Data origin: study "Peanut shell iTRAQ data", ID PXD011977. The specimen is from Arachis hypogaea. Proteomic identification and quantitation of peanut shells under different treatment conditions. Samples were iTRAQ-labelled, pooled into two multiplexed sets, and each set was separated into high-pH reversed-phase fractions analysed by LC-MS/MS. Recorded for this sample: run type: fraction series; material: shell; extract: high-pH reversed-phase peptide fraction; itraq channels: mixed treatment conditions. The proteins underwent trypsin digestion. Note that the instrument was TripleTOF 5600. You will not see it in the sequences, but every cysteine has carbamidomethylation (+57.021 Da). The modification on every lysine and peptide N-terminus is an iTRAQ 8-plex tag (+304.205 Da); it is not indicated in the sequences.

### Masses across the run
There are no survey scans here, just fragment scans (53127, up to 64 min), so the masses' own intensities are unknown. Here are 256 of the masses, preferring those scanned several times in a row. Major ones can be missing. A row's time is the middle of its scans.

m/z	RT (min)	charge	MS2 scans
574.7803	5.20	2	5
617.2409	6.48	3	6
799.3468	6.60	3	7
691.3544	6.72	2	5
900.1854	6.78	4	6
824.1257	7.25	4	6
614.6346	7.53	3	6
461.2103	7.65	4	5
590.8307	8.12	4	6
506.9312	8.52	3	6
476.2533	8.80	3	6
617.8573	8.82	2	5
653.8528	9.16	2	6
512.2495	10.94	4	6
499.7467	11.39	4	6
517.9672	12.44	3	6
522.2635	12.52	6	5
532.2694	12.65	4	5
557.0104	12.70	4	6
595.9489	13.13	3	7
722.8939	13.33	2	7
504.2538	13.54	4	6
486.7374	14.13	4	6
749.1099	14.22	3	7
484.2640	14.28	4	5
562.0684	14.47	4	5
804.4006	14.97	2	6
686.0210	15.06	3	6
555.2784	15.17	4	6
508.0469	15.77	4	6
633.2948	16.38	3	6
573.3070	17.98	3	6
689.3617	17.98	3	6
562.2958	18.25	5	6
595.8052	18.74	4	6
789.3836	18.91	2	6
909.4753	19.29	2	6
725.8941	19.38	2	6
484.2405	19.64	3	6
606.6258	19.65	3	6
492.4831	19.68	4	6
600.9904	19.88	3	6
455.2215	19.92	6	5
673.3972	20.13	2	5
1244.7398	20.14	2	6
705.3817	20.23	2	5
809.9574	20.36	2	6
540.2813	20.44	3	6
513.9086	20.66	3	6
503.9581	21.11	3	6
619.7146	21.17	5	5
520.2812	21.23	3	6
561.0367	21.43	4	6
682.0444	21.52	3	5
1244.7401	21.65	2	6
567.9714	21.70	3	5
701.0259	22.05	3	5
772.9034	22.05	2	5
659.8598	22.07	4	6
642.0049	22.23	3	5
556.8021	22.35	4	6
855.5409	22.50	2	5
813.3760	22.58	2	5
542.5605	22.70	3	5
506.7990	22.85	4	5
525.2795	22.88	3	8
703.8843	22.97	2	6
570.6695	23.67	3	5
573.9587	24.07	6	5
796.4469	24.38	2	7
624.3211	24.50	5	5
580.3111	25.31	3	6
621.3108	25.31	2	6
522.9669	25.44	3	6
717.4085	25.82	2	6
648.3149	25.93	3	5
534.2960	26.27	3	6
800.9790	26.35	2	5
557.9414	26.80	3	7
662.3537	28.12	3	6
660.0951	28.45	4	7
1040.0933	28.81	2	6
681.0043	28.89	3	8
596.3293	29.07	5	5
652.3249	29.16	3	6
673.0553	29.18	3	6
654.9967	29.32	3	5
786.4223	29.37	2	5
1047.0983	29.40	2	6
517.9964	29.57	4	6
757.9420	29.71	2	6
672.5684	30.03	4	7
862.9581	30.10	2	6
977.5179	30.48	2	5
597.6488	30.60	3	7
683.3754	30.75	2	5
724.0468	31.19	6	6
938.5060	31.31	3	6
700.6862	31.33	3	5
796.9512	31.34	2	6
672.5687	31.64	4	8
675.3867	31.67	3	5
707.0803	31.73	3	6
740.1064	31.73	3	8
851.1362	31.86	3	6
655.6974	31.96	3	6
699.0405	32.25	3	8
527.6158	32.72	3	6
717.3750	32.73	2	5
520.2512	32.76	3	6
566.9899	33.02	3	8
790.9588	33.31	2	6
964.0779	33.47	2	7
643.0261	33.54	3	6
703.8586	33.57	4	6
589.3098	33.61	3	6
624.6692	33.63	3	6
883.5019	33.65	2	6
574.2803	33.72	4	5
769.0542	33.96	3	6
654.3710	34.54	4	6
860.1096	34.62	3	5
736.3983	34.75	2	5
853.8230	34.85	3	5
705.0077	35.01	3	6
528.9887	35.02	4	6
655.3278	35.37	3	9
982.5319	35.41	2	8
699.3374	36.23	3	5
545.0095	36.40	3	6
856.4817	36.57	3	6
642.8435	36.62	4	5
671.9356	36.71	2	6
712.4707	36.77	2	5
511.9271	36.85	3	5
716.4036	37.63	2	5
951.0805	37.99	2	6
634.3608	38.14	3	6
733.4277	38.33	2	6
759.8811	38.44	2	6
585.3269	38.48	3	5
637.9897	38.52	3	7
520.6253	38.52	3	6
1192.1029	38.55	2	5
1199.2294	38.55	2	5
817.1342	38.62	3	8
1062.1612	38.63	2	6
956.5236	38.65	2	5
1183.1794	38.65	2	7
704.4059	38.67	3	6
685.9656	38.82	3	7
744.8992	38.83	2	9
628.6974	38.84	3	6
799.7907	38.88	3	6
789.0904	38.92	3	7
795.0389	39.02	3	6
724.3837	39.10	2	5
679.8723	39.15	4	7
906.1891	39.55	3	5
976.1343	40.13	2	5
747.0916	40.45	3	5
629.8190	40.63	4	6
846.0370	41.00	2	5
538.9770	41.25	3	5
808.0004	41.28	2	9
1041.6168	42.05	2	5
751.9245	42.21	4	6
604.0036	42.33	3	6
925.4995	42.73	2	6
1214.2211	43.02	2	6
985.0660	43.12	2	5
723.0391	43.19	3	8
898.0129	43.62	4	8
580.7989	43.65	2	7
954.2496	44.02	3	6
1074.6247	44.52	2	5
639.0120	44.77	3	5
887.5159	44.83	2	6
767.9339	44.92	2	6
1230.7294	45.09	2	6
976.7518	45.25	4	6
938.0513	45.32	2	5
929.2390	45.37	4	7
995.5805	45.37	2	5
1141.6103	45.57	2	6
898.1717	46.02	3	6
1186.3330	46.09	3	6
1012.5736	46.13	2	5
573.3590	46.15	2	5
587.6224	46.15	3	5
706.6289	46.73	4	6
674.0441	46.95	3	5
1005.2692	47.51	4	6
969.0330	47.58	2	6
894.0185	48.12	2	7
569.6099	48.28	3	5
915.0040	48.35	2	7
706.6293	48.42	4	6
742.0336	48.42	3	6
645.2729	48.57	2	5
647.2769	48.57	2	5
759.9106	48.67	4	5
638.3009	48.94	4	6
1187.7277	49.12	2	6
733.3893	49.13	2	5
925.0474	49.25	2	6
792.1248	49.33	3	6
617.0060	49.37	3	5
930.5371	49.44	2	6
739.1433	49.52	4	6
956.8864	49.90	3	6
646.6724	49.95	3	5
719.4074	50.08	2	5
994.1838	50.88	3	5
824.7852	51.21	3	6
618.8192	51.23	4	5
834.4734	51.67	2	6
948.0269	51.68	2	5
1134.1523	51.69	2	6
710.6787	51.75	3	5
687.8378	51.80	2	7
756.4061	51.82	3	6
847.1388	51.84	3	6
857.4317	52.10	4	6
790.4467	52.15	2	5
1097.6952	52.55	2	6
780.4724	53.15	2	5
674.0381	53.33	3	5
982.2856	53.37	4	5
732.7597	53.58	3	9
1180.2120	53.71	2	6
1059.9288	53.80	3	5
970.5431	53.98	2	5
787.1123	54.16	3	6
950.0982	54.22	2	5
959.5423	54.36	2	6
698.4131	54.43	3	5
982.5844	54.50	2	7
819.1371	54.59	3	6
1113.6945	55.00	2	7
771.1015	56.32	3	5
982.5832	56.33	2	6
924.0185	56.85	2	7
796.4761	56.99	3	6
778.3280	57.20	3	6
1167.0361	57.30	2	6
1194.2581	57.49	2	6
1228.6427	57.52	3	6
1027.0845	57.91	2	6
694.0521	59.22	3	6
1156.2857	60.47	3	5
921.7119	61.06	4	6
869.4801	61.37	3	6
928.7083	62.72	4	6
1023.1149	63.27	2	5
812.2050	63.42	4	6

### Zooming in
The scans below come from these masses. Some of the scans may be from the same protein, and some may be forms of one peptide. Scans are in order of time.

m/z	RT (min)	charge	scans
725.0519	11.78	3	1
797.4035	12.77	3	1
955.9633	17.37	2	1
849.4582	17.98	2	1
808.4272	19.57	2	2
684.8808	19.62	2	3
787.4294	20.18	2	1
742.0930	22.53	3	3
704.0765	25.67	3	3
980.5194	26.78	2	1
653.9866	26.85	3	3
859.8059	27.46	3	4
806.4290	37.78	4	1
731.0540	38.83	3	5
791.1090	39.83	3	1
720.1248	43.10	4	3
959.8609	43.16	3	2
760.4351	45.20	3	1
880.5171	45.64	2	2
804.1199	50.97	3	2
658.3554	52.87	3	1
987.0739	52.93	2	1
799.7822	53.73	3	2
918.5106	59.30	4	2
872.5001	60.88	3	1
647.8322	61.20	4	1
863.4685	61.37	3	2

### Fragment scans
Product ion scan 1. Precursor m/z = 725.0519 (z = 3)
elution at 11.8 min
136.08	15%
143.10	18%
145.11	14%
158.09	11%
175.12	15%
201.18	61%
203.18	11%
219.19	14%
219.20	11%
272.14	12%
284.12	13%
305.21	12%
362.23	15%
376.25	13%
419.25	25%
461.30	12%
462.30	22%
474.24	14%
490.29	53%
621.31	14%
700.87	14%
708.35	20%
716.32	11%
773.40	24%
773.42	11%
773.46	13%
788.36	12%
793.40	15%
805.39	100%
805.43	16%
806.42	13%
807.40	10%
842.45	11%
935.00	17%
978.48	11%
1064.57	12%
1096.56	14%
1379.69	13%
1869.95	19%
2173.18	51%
Proposed peptide: GGAPADYKPSFGGAGGR (confidence 0.99)
Source protein: Plectin/eS10 N-terminal domain-containing protein (Ahy_A03g012680, A0A445DU58)
Assignments:
- 474.24: y6+
- 621.31: y7+
- 708.35: y8+
- 805.39: y9+
- 700.87: y11++
- 842.45: y14++
- 362.23: b1+
- 419.25: b2+
- 490.29: b3+
- 773.40: b6+
- 158.09: y1-NH3+
- 272.14: y3-NH3+
- 788.36: y9-NH3+
- 462.30: a3+
- 284.12: PAD internal
- 136.08: immonium Y
- 305.21: cleaved tag

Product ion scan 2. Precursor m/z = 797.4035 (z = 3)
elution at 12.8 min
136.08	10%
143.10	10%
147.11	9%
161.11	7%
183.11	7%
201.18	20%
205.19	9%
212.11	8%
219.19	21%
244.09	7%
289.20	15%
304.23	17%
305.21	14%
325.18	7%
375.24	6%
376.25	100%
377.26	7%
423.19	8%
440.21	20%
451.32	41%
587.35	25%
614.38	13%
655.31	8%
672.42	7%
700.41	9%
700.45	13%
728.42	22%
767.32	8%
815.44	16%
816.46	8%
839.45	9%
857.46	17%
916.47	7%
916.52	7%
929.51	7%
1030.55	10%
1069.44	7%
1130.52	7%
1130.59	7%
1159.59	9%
Proposed peptide: APNLDTNETSDAENYK (confidence 0.99)
Source protein: biotin synthase (Ahy_B09g098351, A0A444XR09)
Assignments:
- 451.32: y1+
- 614.38: y2+
- 728.42: y3+
- 857.46: y4+
- 376.25: b1+
- 587.35: b3+
- 916.52: b6+
- 1030.55: b7+
- 1159.59: b8+
- 839.45: y4-H2O+
- 440.21: PNLD internal

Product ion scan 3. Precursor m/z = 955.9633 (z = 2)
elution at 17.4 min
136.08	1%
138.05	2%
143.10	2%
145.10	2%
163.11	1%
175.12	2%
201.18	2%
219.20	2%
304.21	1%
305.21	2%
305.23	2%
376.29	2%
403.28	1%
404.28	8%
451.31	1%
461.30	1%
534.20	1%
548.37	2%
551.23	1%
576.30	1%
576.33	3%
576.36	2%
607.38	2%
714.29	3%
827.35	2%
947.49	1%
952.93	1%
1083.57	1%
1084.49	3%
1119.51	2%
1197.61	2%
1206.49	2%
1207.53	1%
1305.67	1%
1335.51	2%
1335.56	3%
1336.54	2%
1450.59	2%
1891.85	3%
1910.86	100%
Proposed peptide: VGDESYELYCSER (confidence 0.99)
Source protein: alanine transaminase (Ahy_A02g009562, A0A445EHH3)
Assignments:
- 175.12: y1+
- 551.23: y4+
- 714.29: y5+
- 1206.49: y9+
- 1335.56: y10+
- 1450.59: y11+
- 404.28: b1+
- 461.30: b2+
- 576.33: b3+
- 1084.49: b7+
- 1197.61: b8+
- 534.20: y4-NH3+
- 376.29: a1+

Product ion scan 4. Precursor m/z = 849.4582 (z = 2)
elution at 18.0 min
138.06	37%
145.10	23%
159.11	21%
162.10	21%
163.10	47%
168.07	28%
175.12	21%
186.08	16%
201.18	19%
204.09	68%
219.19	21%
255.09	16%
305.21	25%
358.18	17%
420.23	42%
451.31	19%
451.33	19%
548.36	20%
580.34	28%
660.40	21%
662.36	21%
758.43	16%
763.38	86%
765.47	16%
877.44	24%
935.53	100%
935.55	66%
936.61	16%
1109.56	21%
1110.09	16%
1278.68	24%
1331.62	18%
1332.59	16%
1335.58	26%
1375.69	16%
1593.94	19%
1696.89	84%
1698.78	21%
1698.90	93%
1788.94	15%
Proposed peptide: DLDDPPGEGPILR (confidence 0.40)
Source protein: Small ribosomal subunit protein mS35 mitochondrial conserved domain-containing protein (Ahy_A03g010261, A0A445DLP5), if the peptide is right
Assignments:
- 175.12: y1+
- 935.53: y9+
- 1278.68: y12+
- 420.23: b1+
- 763.38: b4+

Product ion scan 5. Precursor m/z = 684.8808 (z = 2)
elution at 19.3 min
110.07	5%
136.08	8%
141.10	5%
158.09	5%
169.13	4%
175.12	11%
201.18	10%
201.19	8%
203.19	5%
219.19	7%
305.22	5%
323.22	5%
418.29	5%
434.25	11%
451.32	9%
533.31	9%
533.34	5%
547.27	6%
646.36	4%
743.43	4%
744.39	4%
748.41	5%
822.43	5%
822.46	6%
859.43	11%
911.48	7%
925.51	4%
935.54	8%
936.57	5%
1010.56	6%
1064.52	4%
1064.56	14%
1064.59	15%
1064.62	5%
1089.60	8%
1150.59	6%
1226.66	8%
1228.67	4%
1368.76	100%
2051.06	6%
Proposed peptide: ELNSYVALR (confidence 0.99)
Source protein: t-SNARE coiled-coil homology domain-containing protein (Ahy_A03g012927, A0A445DUH0)
Assignments:
- 175.12: y1+
- 822.46: y7+
- 935.54: y8+
- 748.41: b4+
- 911.48: b5+
- 1010.56: b6+
- 1064.56: b7-NH3+
- 136.08: immonium Y
- 305.22: cleaved tag

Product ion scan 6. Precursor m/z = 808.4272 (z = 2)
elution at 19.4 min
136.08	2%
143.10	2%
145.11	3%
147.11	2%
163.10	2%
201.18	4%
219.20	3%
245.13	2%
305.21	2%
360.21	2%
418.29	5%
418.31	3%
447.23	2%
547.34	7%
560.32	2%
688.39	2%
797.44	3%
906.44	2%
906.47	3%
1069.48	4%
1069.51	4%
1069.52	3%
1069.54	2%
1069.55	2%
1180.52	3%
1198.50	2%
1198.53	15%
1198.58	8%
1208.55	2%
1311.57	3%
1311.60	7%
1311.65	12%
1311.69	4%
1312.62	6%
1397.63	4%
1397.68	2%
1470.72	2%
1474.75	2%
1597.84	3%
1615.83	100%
Proposed peptide: IEYSMQLNASR (confidence 0.99)
Source protein: V-type proton ATPase subunit E (Ahy_B09g095480, A0A444XE77)
Assignments:
- 447.23: y4+
- 560.32: y5+
- 906.44: y8+
- 1069.51: y9+
- 1198.53: y10+
- 547.34: b2+
- 797.44: b4+
- 245.13: y2-NH3+
- 1180.52: y10-H2O+
- 1615.83: parent+
- 136.08: immonium Y

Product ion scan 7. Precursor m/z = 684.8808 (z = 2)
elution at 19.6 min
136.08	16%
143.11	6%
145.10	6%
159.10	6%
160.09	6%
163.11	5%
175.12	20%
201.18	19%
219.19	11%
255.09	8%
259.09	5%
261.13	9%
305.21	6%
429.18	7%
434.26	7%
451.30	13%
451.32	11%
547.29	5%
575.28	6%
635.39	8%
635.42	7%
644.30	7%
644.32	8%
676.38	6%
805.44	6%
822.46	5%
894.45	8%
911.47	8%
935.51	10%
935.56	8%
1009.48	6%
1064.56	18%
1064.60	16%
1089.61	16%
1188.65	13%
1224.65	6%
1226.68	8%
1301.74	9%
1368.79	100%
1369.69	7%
Proposed peptide: ELNSYVALR (confidence 0.98)
Source protein: t-SNARE coiled-coil homology domain-containing protein (Ahy_A03g012927, A0A445DUH0)
Assignments:
- 175.12: y1+
- 822.46: y7+
- 434.26: b1+
- 805.44: y7-NH3+
- 894.45: b5-NH3+
- 1064.56: b7-NH3+
- 676.38: parent-NH3++
- 1368.79: parent+
- 136.08: immonium Y

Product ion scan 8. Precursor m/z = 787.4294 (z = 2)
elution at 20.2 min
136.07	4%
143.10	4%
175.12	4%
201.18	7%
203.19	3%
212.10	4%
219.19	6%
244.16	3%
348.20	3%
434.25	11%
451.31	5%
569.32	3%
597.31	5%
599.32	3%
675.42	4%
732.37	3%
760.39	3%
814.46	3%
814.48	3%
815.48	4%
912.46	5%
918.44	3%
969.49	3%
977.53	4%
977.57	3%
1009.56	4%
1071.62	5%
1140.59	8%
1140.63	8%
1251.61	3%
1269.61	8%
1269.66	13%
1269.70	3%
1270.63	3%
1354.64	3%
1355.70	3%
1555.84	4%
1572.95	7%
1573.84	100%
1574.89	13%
Proposed peptide: EYYPNIITTR (confidence 0.90)
Source protein: biotin synthase (Ahy_B09g098351, A0A444XR09)
Assignments:
- 175.12: y1+
- 814.48: y7+
- 977.53: y8+
- 1140.59: y9+
- 434.25: b1+
- 597.31: b2+
- 760.39: b3+
- 569.32: a2+
- 732.37: a3+
- 1573.84: parent+
- 136.07: immonium Y

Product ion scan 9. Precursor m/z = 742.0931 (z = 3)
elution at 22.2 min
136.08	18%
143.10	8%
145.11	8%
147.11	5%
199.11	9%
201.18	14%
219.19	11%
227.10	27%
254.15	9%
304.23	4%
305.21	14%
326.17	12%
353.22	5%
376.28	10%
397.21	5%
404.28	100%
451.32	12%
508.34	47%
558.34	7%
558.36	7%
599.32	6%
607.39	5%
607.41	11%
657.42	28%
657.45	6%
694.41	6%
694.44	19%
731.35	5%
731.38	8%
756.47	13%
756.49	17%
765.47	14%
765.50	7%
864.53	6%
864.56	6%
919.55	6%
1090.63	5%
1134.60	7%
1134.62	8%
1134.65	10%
Proposed peptide: VPGVVYTNPEVASVGK (confidence 0.99)
Source protein: Dihydrolipoyl dehydrogenase (Ahy_B01g055422, A0A445AW73)
Assignments:
- 451.32: y1+
- 508.34: y2+
- 607.41: y3+
- 694.44: y4+
- 765.47: y5+
- 864.53: y6+
- 1090.63: y8+
- 404.28: b1+
- 558.36: b3+
- 657.42: b4+
- 756.49: b5+
- 919.55: b6+
- 1134.65: b8+
- 376.28: a1+
- 199.11: PE-CO internal
- 227.10: PE internal
- 254.15: PGV internal
- 326.17: PEV internal
- 397.21: PEVA internal
- 136.08: immonium Y
- 305.21: cleaved tag

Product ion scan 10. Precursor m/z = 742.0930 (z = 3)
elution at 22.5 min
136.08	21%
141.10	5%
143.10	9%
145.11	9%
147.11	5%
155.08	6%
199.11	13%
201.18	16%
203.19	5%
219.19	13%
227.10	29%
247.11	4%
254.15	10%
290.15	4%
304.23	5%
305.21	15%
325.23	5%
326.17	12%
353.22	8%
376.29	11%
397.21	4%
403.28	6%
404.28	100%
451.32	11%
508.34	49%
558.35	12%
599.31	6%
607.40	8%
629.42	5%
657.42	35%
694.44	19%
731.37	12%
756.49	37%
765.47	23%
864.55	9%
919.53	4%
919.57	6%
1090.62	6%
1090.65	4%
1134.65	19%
Same precursor as scan 9 and at about the same time. Recurring here: that scan's b8+, y1+, y2+, y3+, y4+, y5+, y6+ and y8+.
Proposed peptide: VPGVVYTNPEVASVGK (confidence 0.99)
Source protein: Dihydrolipoyl dehydrogenase (Ahy_B01g055422, A0A445AW73)
Assignments:
- 451.32: y1+
- 508.34: y2+
- 607.40: y3+
- 694.44: y4+
- 765.47: y5+
- 864.55: y6+
- 1090.65: y8+
- 404.28: b1+
- 558.35: b3+
- 657.42: b4+
- 756.49: b5+
- 919.57: b6+
- 1134.65: b8+
- 376.29: a1+
- 629.42: a4+
- 199.11: PE-CO internal
- 227.10: PE internal
- 254.15: PGV internal
- 353.22: PGVV internal
- 397.21: PEVA internal
- 136.08: immonium Y
- 305.21: cleaved tag

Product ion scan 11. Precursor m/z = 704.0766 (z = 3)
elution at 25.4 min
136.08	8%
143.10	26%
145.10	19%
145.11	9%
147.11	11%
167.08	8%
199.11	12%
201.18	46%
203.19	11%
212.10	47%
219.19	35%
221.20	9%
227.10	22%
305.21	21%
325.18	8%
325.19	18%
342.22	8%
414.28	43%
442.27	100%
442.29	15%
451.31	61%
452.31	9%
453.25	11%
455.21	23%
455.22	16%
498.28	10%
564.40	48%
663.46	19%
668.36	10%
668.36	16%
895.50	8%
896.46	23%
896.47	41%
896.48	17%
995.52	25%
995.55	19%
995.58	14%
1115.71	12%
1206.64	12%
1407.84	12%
Proposed peptide: HPEIDVPNLQVIK (confidence 0.99)
Source protein: a variant or close relative of Plectin/eS10 N-terminal domain-containing protein (Ahy_A03g012680, A0A445DU58)
Assignments:
- 451.31: y1+
- 564.40: y2+
- 663.46: y3+
- 1115.71: y7+
- 442.27: b1+
- 668.36: b3+
- 896.48: b5+
- 995.55: b6+
- 498.28: b6++
- 1206.64: b8+
- 414.28: a1+
- 212.10: PN internal
- 227.10: PE internal
- 453.25: PNLQ internal
- 305.21: cleaved tag

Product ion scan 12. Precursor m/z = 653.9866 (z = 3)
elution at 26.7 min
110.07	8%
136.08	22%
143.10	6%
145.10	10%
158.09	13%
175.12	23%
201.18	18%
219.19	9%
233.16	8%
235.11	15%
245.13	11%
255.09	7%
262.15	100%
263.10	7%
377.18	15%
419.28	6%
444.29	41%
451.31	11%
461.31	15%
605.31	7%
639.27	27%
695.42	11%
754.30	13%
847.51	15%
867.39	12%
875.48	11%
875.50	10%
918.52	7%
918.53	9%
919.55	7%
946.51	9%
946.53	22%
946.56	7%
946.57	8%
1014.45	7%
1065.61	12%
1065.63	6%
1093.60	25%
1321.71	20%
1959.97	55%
Proposed peptide: RPPGYAFIDFDDSR (confidence 0.99)
Source protein: Serine/arginine-rich splicing factor (Ahy_B06g085423, A0A444YUG4)
Assignments:
- 175.12: y1+
- 262.15: y2+
- 377.18: y3+
- 639.27: y5+
- 754.30: y6+
- 867.39: y7+
- 1014.45: y8+
- 461.31: b1+
- 875.50: b5+
- 946.53: b6+
- 1093.60: b7+
- 1321.71: b9+
- 158.09: y1-NH3+
- 245.13: y2-NH3+
- 695.42: b4-NH3+
- 847.51: a5+
- 1065.61: a7+
- 1959.97: parent+
- 235.11: YA internal
- 263.10: DF internal
- 136.08: immonium Y

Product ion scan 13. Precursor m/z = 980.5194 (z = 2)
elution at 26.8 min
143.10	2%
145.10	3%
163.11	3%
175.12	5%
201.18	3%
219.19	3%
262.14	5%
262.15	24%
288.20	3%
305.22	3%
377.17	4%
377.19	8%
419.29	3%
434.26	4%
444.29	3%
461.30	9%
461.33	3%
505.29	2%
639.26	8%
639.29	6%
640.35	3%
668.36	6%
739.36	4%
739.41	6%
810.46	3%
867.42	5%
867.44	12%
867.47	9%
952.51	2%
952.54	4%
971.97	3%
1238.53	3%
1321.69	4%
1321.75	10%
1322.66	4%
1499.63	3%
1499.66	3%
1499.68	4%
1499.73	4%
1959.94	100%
The same neutral mass as scan 12, in a different charge state and at about the same time. Shared peaks include scan 12's y1+, y2+ and y5+.
Proposed peptide: RPPGYAFIDFDDSR (confidence 0.90)
Source protein: Serine/arginine-rich splicing factor (Ahy_B06g085423, A0A444YUG4)
Assignments:
- 175.12: y1+
- 262.15: y2+
- 639.26: y5+
- 1499.68: y13+
- 971.97: parent-NH3++

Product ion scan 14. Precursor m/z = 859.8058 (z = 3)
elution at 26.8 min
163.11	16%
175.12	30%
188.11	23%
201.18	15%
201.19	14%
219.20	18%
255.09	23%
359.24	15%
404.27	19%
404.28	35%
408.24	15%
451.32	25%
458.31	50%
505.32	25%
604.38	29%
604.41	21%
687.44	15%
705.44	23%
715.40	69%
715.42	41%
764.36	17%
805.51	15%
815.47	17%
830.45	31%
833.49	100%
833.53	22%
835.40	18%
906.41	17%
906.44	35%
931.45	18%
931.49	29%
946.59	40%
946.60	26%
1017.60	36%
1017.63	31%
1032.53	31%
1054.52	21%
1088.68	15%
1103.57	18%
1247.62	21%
Proposed peptide: VTVTQLAAAGNSGATTN[Deamidated]AADVALR (confidence 0.98)
Source protein: RRM domain-containing protein (Ahy_A03g014797, A0A445DYM4)
Assignments:
- 175.12: y1+
- 359.24: y3+
- 458.31: y4+
- 715.40: y7+
- 830.45: y8+
- 931.49: y9+
- 1032.53: y10+
- 1103.57: y11+
- 1247.62: y13+
- 404.28: b1+
- 505.32: b2+
- 705.44: b4+
- 833.49: b5+
- 946.59: b6+
- 1017.63: b7+
- 1088.68: b8+
- 687.44: b4-H2O+
- 805.51: a5+

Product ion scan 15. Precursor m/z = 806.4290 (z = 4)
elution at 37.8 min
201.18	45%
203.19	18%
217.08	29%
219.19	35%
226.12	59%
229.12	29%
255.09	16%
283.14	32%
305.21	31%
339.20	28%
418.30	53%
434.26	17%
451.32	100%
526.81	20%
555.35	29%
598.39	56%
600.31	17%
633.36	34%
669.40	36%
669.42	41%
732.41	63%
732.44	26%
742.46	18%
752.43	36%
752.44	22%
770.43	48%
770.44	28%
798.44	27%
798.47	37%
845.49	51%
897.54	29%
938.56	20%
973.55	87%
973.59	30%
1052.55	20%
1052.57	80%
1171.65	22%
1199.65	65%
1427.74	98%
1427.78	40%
Proposed peptide: LHGGTPANFLDVGGNASEGQVVEAFK (confidence 0.99)
Source protein: Succinate--CoA ligase [ADP-forming] subunit beta, mitochondrial (Ahy_A02g009260, A0A445EGP6)
Assignments:
- 451.32: y1+
- 598.39: y2+
- 669.42: y3+
- 798.47: y4+
- 897.54: y5+
- 418.30: b1+
- 555.35: b2+
- 669.40: b4+
- 770.44: b5+
- 434.26: b6++
- 1052.57: b8+
- 1199.65: b9+
- 1427.78: b11+
- 752.43: b5-H2O+
- 1171.65: a9+
- 217.08: SE internal
- 229.12: LD internal
- 283.14: PAN internal
- 305.21: cleaved tag

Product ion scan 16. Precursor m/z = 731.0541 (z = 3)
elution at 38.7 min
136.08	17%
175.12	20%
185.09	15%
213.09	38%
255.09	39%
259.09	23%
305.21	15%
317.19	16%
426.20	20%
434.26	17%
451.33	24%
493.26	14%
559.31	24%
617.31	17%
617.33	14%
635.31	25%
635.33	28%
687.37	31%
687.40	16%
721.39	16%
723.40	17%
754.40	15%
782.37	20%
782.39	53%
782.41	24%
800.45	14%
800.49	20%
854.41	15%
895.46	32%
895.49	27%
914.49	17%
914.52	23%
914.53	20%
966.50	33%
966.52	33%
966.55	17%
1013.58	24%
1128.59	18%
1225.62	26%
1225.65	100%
Proposed peptide: ENSFLAPDVNLQELAAR (confidence 0.99)
Source protein: Vesicle-fusing ATPase (Ahy_B03g063224, A0A444ZWR3)
Assignments:
- 175.12: y1+
- 317.19: y3+
- 559.31: y5+
- 687.37: y6+
- 800.45: y7+
- 914.52: y8+
- 1013.58: y9+
- 1128.59: y10+
- 1225.65: y11+
- 434.26: b1+
- 635.33: b3+
- 782.39: b4+
- 895.49: b5+
- 966.52: b6+
- 617.31: b3-H2O+
- 754.40: a4+
- 185.09: PD-CO internal
- 213.09: PD internal
- 426.20: PDVN internal
- 305.21: cleaved tag

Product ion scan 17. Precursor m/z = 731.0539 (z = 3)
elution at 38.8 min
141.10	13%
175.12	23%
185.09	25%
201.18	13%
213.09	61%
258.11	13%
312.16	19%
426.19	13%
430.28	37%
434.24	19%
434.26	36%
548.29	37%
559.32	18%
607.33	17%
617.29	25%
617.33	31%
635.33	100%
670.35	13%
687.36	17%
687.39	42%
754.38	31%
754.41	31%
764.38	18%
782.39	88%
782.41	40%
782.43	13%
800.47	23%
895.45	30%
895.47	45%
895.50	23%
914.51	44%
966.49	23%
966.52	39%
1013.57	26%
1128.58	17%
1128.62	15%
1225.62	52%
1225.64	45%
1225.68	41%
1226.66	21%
The same precursor as scan 16 and at about the same time. The peaks in common include scan 16's b5+, b6+, y1+, y5+, y6+, y8+, y9+ and y11+.
Proposed peptide: ENSFLAPDVNLQELAAR (confidence 0.99)
Source protein: Vesicle-fusing ATPase (Ahy_B03g063224, A0A444ZWR3)
Assignments:
- 175.12: y1+
- 430.28: y4+
- 559.32: y5+
- 687.39: y6+
- 800.47: y7+
- 914.51: y8+
- 1013.57: y9+
- 1128.62: y10+
- 1225.64: y11+
- 434.26: b1+
- 548.29: b2+
- 635.33: b3+
- 782.39: b4+
- 895.47: b5+
- 966.52: b6+
- 670.35: y6-NH3+
- 617.33: b3-H2O+
- 764.38: b4-H2O+
- 607.33: a3+
- 754.41: a4+
- 185.09: PD-CO internal
- 213.09: PD internal
- 258.11: QE internal
- 312.16: PDV internal

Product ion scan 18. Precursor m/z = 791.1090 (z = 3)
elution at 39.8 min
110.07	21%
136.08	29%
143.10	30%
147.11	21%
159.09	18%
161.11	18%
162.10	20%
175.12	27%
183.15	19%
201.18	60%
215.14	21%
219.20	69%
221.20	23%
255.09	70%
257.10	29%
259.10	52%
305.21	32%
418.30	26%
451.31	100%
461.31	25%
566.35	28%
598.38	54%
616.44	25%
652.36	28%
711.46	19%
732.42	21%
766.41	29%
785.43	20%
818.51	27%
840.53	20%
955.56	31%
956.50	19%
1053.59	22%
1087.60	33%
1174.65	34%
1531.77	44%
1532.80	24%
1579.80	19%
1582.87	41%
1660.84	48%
Proposed peptide: RPLFPGDSEIDELFK (confidence 0.99)
Source protein: Mitogen-activated protein kinase (Ahy_A03g010488, A0A445DMH8)
Assignments:
- 451.31: y1+
- 598.38: y2+
- 711.46: y3+
- 840.53: y4+
- 461.31: b1+
- 818.51: b4+
- 1087.60: b7+
- 1174.65: b8+
- 652.36: b9++
- 1531.77: b11+
- 766.41: b11++
- 1660.84: b12+
- 955.56: b6-NH3+
- 785.43: parent-NH3+++
- 305.21: cleaved tag

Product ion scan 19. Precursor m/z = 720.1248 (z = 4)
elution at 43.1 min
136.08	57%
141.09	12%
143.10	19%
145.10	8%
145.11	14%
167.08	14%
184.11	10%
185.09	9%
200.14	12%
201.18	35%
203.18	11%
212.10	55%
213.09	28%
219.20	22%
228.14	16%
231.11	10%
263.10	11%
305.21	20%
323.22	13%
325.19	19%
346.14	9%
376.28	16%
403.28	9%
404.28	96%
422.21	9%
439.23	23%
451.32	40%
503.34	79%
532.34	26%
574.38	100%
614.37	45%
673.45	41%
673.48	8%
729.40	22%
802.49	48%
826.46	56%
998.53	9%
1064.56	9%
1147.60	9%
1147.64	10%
Proposed peptide: VVAVEFDTYPNLNLGDPDYK (confidence 0.99)
Source protein: Agglutinin (DS421_19g665300, A0A6B9VCJ7)
Assignments:
- 451.32: y1+
- 614.37: y2+
- 729.40: y3+
- 826.46: y4+
- 404.28: b1+
- 503.34: b2+
- 574.38: b3+
- 673.45: b4+
- 802.49: b5+
- 1147.64: b8-H2O+
- 376.28: a1+
- 212.10: PN internal
- 263.10: FD internal
- 325.19: PNL internal
- 439.23: PNLN internal
- 136.08: immonium Y
- 305.21: cleaved tag

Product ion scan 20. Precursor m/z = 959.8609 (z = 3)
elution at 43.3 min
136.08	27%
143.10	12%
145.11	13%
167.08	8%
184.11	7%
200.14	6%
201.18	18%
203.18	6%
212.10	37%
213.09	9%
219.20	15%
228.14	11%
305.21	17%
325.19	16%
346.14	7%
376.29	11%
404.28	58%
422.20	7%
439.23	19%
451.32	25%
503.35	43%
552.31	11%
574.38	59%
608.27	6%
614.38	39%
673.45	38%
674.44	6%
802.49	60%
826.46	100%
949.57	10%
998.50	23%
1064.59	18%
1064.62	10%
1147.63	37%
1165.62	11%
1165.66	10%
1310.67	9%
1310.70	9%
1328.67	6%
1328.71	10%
The same neutral mass as scan 19, in a different charge state and at about the same time. Recurring here: that scan's b1+, b2+, b3+, b4+, b5+, y1+, y2+ and y4+.
Proposed peptide: VVAVEFDTYPNLNLGDPDYK (confidence 0.99)
Source protein: Agglutinin (DS421_19g665300, A0A6B9VCJ7)
Assignments:
- 451.32: y1+
- 614.38: y2+
- 826.46: y4+
- 998.50: y6+
- 404.28: b1+
- 503.35: b2+
- 574.38: b3+
- 673.45: b4+
- 802.49: b5+
- 949.57: b6+
- 1064.59: b7+
- 1328.71: b9+
- 1147.63: b8-H2O+
- 1310.70: b9-H2O+
- 376.29: a1+
- 200.14: NL-CO internal
- 212.10: PN internal
- 213.09: DP internal
- 228.14: NL internal
- 325.19: PNL internal
- 439.23: PNLN internal
- 552.31: PNLNL internal
- 136.08: immonium Y
- 305.21: cleaved tag

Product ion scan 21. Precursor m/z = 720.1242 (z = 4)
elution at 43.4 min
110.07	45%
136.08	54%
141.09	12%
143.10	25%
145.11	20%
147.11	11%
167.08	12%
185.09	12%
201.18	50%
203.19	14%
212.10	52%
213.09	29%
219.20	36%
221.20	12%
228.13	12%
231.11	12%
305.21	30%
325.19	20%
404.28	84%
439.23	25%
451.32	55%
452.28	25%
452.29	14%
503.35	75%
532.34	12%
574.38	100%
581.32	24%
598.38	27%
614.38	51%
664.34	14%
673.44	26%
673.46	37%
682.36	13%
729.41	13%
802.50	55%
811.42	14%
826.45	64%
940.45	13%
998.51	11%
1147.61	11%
Same precursor as scan 19 and at about the same time. The peaks in common include that scan's b1+, b2+, b3+, b5+, y1+, y2+, y3+ and y4+.
Proposed peptide: VVAVEFDTYPNLNLGDPDYK (confidence 0.99)
Source protein: Agglutinin (DS421_19g665300, A0A6B9VCJ7)
Assignments:
- 451.32: y1+
- 614.38: y2+
- 729.41: y3+
- 826.45: y4+
- 998.51: y6+
- 404.28: b1+
- 503.35: b2+
- 574.38: b3+
- 802.50: b5+
- 1147.61: b8-H2O+
- 185.09: DP-CO internal
- 213.09: DP internal
- 228.13: NL internal
- 325.19: PNL internal
- 439.23: PNLN internal
- 136.08: immonium Y
- 305.21: cleaved tag

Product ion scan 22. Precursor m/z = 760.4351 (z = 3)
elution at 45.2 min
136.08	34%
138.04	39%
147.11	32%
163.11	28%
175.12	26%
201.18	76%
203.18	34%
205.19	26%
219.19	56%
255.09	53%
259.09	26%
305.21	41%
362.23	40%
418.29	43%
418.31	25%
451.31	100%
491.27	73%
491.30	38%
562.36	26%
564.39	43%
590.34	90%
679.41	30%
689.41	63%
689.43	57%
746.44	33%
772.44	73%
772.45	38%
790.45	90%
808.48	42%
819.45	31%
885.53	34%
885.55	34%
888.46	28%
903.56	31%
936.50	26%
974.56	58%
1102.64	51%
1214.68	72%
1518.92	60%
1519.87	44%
Proposed peptide: GEVVTLAQQLQEDLK (confidence 0.99)
Source protein: alanine transaminase (Ahy_A02g009562, A0A445EHH3)
Assignments:
- 451.31: y1+
- 564.39: y2+
- 808.48: y4+
- 362.23: b1+
- 491.27: b2+
- 590.34: b3+
- 689.41: b4+
- 790.45: b5+
- 903.56: b6+
- 974.56: b7+
- 1102.64: b8+
- 772.45: b5-H2O+
- 885.53: b6-H2O+
- 305.21: cleaved tag

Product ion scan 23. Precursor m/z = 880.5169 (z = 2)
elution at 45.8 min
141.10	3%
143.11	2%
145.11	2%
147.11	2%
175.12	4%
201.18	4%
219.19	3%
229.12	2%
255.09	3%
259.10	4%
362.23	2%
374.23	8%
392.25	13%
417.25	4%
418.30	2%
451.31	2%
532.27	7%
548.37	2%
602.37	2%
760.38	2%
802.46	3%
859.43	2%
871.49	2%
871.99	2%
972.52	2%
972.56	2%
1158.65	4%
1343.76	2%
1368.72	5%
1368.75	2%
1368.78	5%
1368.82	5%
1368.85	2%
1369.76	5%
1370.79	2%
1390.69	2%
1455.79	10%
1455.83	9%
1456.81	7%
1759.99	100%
Proposed peptide: SPLSVIVLDDIER (confidence 0.99)
Source protein: Vesicle-fusing ATPase (Ahy_B03g063224, A0A444ZWR3)
Assignments:
- 175.12: y1+
- 417.25: y3+
- 532.27: y4+
- 760.38: y6+
- 972.52: y8+
- 1158.65: y10+
- 1368.78: y12+
- 392.25: b1+
- 602.37: b3+
- 1343.76: b10+
- 871.49: parent-H2O++
- 871.99: parent-NH3++

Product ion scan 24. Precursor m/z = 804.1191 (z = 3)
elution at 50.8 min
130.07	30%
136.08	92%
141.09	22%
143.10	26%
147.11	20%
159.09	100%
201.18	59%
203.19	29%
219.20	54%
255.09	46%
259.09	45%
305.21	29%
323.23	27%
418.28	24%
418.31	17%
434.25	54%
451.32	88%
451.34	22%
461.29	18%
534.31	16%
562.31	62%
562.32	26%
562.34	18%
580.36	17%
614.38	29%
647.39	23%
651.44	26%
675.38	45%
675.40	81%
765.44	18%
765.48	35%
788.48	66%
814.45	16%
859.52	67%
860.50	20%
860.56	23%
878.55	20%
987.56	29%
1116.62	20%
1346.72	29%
Proposed peptide: EQILAQETEWLNSIK (confidence 0.99)
Source protein: L-arabinokinase (Ahy_A06g030282, A0A445CVT7)
Assignments:
- 451.32: y1+
- 651.44: y3+
- 765.48: y4+
- 878.55: y5+
- 434.25: b1+
- 562.31: b2+
- 675.40: b3+
- 788.48: b4+
- 859.52: b5+
- 987.56: b6+
- 1116.62: b7+
- 1346.72: b9+
- 860.56: y5-H2O+
- 534.31: a2+
- 647.39: a3+
- 159.09: immonium W

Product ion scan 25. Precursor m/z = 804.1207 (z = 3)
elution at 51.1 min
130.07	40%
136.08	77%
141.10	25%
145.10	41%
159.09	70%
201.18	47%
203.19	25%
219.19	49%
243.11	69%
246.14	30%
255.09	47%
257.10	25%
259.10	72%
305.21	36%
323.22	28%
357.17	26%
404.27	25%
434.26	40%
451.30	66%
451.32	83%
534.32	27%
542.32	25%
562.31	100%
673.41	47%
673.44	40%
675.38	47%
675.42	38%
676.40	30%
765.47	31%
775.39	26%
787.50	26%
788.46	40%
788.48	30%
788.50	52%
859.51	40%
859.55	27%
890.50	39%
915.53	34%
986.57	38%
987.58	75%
Same precursor as scan 24 and at about the same time. Recurring here: scan 24's b1+, b2+, b4+, b5+, b6+, y1+ and y4+.
Proposed peptide: EQILAQETEWLNSIK (confidence 0.99)
Source protein: L-arabinokinase (Ahy_A06g030282, A0A445CVT7)
Assignments:
- 451.32: y1+
- 765.47: y4+
- 434.26: b1+
- 562.31: b2+
- 788.48: b4+
- 859.51: b5+
- 987.58: b6+
- 534.32: a2+
- 159.09: immonium W
- 305.21: cleaved tag

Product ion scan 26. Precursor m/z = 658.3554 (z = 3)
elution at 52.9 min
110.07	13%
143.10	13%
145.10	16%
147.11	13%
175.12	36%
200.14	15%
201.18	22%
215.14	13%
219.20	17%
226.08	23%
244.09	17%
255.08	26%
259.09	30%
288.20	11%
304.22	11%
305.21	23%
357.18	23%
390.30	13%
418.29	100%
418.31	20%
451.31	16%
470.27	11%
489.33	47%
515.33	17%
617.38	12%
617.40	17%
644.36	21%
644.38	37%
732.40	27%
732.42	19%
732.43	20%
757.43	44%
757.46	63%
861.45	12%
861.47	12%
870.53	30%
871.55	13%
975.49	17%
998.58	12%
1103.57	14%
Proposed peptide: LAQDENQLLENILR (confidence 0.99)
Source protein: THO complex subunit 1 (Ahy_A01g002775, A0A445ERD7)
Assignments:
- 175.12: y1+
- 288.20: y2+
- 515.33: y4+
- 644.38: y5+
- 757.46: y6+
- 870.53: y7+
- 998.58: y8+
- 418.29: b1+
- 489.33: b2+
- 617.40: b3+
- 732.42: b4+
- 861.47: b5+
- 975.49: b6+
- 1103.57: b7+
- 390.30: a1+
- 244.09: QD internal
- 305.21: cleaved tag

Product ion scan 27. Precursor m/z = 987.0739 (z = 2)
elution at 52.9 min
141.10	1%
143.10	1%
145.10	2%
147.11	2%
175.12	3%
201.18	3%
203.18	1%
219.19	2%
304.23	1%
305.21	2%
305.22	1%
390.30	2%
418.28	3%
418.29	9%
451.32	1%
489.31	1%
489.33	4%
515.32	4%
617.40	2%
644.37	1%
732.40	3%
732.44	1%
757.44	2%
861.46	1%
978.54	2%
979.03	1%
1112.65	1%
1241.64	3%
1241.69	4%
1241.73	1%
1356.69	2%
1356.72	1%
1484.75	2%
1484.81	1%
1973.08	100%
Same neutral mass as scan 26, at another charge and at about the same time. Recurring here: that scan's b1+, b2+, b3+, b5+, y1+, y4+, y5+ and y6+.
Proposed peptide: LAQDENQLLENILR (confidence 0.99)
Source protein: THO complex subunit 1 (Ahy_A01g002775, A0A445ERD7)
Assignments:
- 175.12: y1+
- 515.32: y4+
- 644.37: y5+
- 757.44: y6+
- 1112.65: y9+
- 1241.69: y10+
- 1356.72: y11+
- 1484.75: y12+
- 418.29: b1+
- 489.33: b2+
- 617.40: b3+
- 861.46: b5+
- 390.30: a1+
- 978.54: parent-NH3++

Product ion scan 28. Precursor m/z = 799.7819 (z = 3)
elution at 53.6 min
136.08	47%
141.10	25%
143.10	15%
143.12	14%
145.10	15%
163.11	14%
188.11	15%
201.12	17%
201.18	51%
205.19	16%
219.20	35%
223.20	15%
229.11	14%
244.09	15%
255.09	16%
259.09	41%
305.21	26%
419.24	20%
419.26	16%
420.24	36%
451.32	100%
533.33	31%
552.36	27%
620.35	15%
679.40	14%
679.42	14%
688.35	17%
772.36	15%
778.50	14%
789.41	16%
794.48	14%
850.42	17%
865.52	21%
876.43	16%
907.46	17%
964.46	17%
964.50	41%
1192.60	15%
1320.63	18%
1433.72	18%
Proposed peptide: DLSETGGLN[Deamidated]QLVAELTK (confidence 0.95)
Source protein: Delta-1-pyrroline-5-carboxylate synthase (Ahy_B04g072623, A0A444ZNE3)
Assignments:
- 451.32: y1+
- 552.36: y2+
- 794.48: y4+
- 865.52: y5+
- 420.24: b1+
- 533.33: b2+
- 620.35: b3+
- 907.46: b6+
- 964.50: b7+
- 1192.60: b9+
- 1433.72: b11+
- 305.21: cleaved tag

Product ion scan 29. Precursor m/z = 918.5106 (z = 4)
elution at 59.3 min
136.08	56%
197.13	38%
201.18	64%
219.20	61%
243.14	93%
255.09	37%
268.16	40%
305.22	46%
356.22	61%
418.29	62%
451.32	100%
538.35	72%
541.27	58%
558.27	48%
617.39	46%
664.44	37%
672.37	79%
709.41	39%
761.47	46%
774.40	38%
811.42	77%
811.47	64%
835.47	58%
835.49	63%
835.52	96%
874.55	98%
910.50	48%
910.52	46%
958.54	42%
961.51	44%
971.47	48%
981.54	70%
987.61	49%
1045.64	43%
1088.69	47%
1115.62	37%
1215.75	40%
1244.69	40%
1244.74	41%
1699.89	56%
Proposed peptide: VVNFAPIGLVNMLNNSGAIQTLEFDEEK (confidence 0.60)
Source protein: galactinol--sucrose galactosyltransferase (Ahy_B05g074508, A0A444YZ27), if the peptide is right
Assignments:
- 451.32: y1+
- 709.41: y3+
- 617.39: b3+
- 835.49: b5+
- 1045.64: b7+
- 1215.75: b9+

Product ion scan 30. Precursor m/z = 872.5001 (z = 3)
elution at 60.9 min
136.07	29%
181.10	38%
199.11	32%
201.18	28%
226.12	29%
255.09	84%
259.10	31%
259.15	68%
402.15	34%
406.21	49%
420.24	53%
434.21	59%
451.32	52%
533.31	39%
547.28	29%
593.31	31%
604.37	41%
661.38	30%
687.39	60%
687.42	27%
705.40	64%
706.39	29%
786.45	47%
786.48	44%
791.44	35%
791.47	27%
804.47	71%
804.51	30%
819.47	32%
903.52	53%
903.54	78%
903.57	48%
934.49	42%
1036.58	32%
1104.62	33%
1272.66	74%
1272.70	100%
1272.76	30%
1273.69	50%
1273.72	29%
Proposed peptide: DLATVVPTLEPAGLDLLSSMLR (confidence 0.90)
Source protein: Mitogen-activated protein kinase (Ahy_A03g010488, A0A445DMH8)
Assignments:
- 593.31: y5+
- 706.39: y6+
- 819.47: y7+
- 934.49: y8+
- 1104.62: y10+
- 1272.70: y12+
- 420.24: b1+
- 705.40: b4+
- 804.47: b5+
- 903.54: b6+
- 687.39: b4-H2O+
- 786.45: b5-H2O+

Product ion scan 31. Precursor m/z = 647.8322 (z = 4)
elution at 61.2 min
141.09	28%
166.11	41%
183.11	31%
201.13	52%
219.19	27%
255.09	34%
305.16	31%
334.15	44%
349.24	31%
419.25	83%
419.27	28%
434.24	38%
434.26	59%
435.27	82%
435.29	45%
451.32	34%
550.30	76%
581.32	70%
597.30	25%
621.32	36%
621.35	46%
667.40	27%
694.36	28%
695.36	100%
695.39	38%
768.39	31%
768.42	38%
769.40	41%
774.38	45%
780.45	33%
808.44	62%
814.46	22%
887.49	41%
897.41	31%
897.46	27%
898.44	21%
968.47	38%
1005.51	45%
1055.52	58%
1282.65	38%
Proposed peptide: EFNLQSLGIGGLSAEFADIFR (confidence 0.99)
Source protein: Vesicle-fusing ATPase (Ahy_B03g063224, A0A444ZWR3)
Assignments:
- 435.27: y3+
- 550.30: y4+
- 768.42: y6+
- 897.46: y7+
- 968.47: y8+
- 1055.52: y9+
- 1282.65: y12+
- 434.26: b1+
- 581.32: b2+
- 695.36: b3+
- 808.44: b4+
- 305.16: y2-NH3+
- 1005.51: b6-H2O+

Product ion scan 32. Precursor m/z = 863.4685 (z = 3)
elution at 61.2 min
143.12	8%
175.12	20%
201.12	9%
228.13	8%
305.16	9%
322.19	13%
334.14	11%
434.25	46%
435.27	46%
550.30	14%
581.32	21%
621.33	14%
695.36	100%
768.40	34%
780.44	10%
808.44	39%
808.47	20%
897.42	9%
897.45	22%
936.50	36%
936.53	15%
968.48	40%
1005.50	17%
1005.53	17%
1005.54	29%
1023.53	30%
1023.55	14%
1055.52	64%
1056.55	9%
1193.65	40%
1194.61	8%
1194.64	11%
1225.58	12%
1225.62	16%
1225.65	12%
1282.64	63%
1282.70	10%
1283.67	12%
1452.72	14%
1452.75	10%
The same neutral mass as scan 31, at another charge and at about the same time. Shared peaks include scan 31's b3+, b4+, y3+, y4+, y7+, y8+, y9+ and y12+.
Proposed peptide: EFNLQSLGIGGLSAEFADIFR (confidence 0.99)
Source protein: Vesicle-fusing ATPase (Ahy_B03g063224, A0A444ZWR3)
Assignments:
- 175.12: y1+
- 322.19: y2+
- 435.27: y3+
- 550.30: y4+
- 621.33: y5+
- 768.40: y6+
- 897.45: y7+
- 968.48: y8+
- 1055.52: y9+
- 1225.62: y11+
- 1282.64: y12+
- 1452.75: y14+
- 434.25: b1+
- 581.32: b2+
- 695.36: b3+
- 808.44: b4+
- 936.50: b5+
- 1023.55: b6+
- 1193.65: b8+
- 305.16: y2-NH3+
- 1005.53: b6-H2O+
- 201.12: SL internal
- 228.13: NL internal
- 334.14: FAD internal
- 1194.64: b8+ isotope

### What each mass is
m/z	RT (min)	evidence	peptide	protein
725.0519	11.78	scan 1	GGAPADYKPSFGGAGGR	Plectin/eS10 N-terminal domain-containing protein (A0A445DU58)
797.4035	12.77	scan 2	APNLDTNETSDAENYK	biotin synthase (A0A444XR09)
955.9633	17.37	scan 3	VGDESYELYCSER	alanine transaminase (A0A445EHH3)
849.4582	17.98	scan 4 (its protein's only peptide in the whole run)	DLDDPPGEGPILR (only a guess)	Small ribosomal subunit protein mS35 mitochondrial conserved domain-containing protein (A0A445DLP5), if the peptide is right (rests on one peptide)
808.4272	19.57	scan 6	IEYSMQLNASR	V-type proton ATPase subunit E (A0A444XE77)
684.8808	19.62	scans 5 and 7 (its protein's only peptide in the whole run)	ELNSYVALR	t-SNARE coiled-coil homology domain-containing protein (A0A445DUH0) (rests on one peptide)
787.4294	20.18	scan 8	EYYPNIITTR	biotin synthase (A0A444XR09)
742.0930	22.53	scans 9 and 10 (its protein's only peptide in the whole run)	VPGVVYTNPEVASVGK	Dihydrolipoyl dehydrogenase (A0A445AW73) (rests on one peptide)
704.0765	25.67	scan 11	HPEIDVPNLQVIK	a variant or close relative of Plectin/eS10 N-terminal domain-containing protein (A0A445DU58)
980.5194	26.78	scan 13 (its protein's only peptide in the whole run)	RPPGYAFIDFDDSR	Serine/arginine-rich splicing factor (A0A444YUG4) (rests on one peptide)
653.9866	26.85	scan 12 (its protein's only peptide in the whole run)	RPPGYAFIDFDDSR	Serine/arginine-rich splicing factor (A0A444YUG4) (rests on one peptide)
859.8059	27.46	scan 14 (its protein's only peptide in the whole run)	VTVTQLAAAGNSGATTN[Deamidated]AADVALR	RRM domain-containing protein (A0A445DYM4) (rests on one peptide)
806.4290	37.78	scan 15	LHGGTPANFLDVGGNASEGQVVEAFK	Succinate--CoA ligase [ADP-forming] subunit beta, mitochondrial (A0A445EGP6)
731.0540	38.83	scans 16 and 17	ENSFLAPDVNLQELAAR	Vesicle-fusing ATPase (A0A444ZWR3)
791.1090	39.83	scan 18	RPLFPGDSEIDELFK	Mitogen-activated protein kinase (A0A445DMH8)
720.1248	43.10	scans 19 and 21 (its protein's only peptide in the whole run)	VVAVEFDTYPNLNLGDPDYK	Agglutinin (A0A6B9VCJ7) (rests on one peptide)
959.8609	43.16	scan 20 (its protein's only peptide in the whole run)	VVAVEFDTYPNLNLGDPDYK	Agglutinin (A0A6B9VCJ7) (rests on one peptide)
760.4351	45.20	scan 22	GEVVTLAQQLQEDLK	alanine transaminase (A0A445EHH3)
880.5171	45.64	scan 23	SPLSVIVLDDIER	Vesicle-fusing ATPase (A0A444ZWR3)
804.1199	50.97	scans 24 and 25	EQILAQETEWLNSIK	L-arabinokinase (A0A445CVT7)
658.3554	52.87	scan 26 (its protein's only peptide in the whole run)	LAQDENQLLENILR	THO complex subunit 1 (A0A445ERD7) (rests on one peptide)
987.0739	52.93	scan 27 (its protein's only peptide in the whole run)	LAQDENQLLENILR	THO complex subunit 1 (A0A445ERD7) (rests on one peptide)
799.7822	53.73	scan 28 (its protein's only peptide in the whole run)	DLSETGGLN[Deamidated]QLVAELTK	Delta-1-pyrroline-5-carboxylate synthase (A0A444ZNE3) (rests on one peptide)
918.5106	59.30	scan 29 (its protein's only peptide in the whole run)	VVNFAPIGLVNMLNNSGAIQTLEFDEEK (uncertain)	galactinol--sucrose galactosyltransferase (A0A444YZ27), if the peptide is right (rests on one peptide)
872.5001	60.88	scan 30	DLATVVPTLEPAGLDLLSSMLR	Mitogen-activated protein kinase (A0A445DMH8)
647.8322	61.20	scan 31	EFNLQSLGIGGLSAEFADIFR	Vesicle-fusing ATPase (A0A444ZWR3)
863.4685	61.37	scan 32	EFNLQSLGIGGLSAEFADIFR	Vesicle-fusing ATPase (A0A444ZWR3)

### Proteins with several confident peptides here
- Scans 1 and 11: 2 peptides of Plectin/eS10 N-terminal domain-containing protein (Ahy_A03g012680, A0A445DU58) or of its close relatives.
- Scans 2 and 8: 2 peptides of biotin synthase (Ahy_B09g098351, A0A444XR09). These scans cover residues 203-212 and 358-373 of its 380 residues.
- Scans 3 and 22: 2 peptides of alanine transaminase (Ahy_A02g009562, A0A445EHH3). These scans cover residues 94-108 and 423-435 of its 553 residues.
- Scans 16, 17, 23, 31 and 32: 3 peptides of Vesicle-fusing ATPase (Ahy_B03g063224, A0A444ZWR3). These scans cover residues 218-238, 422-438 and 598-610 of its 748 residues.
- Scans 18 and 30: 2 peptides of Mitogen-activated protein kinase (Ahy_A03g010488, A0A445DMH8). These scans cover residues 369-383 and 416-437 of its 462 residues.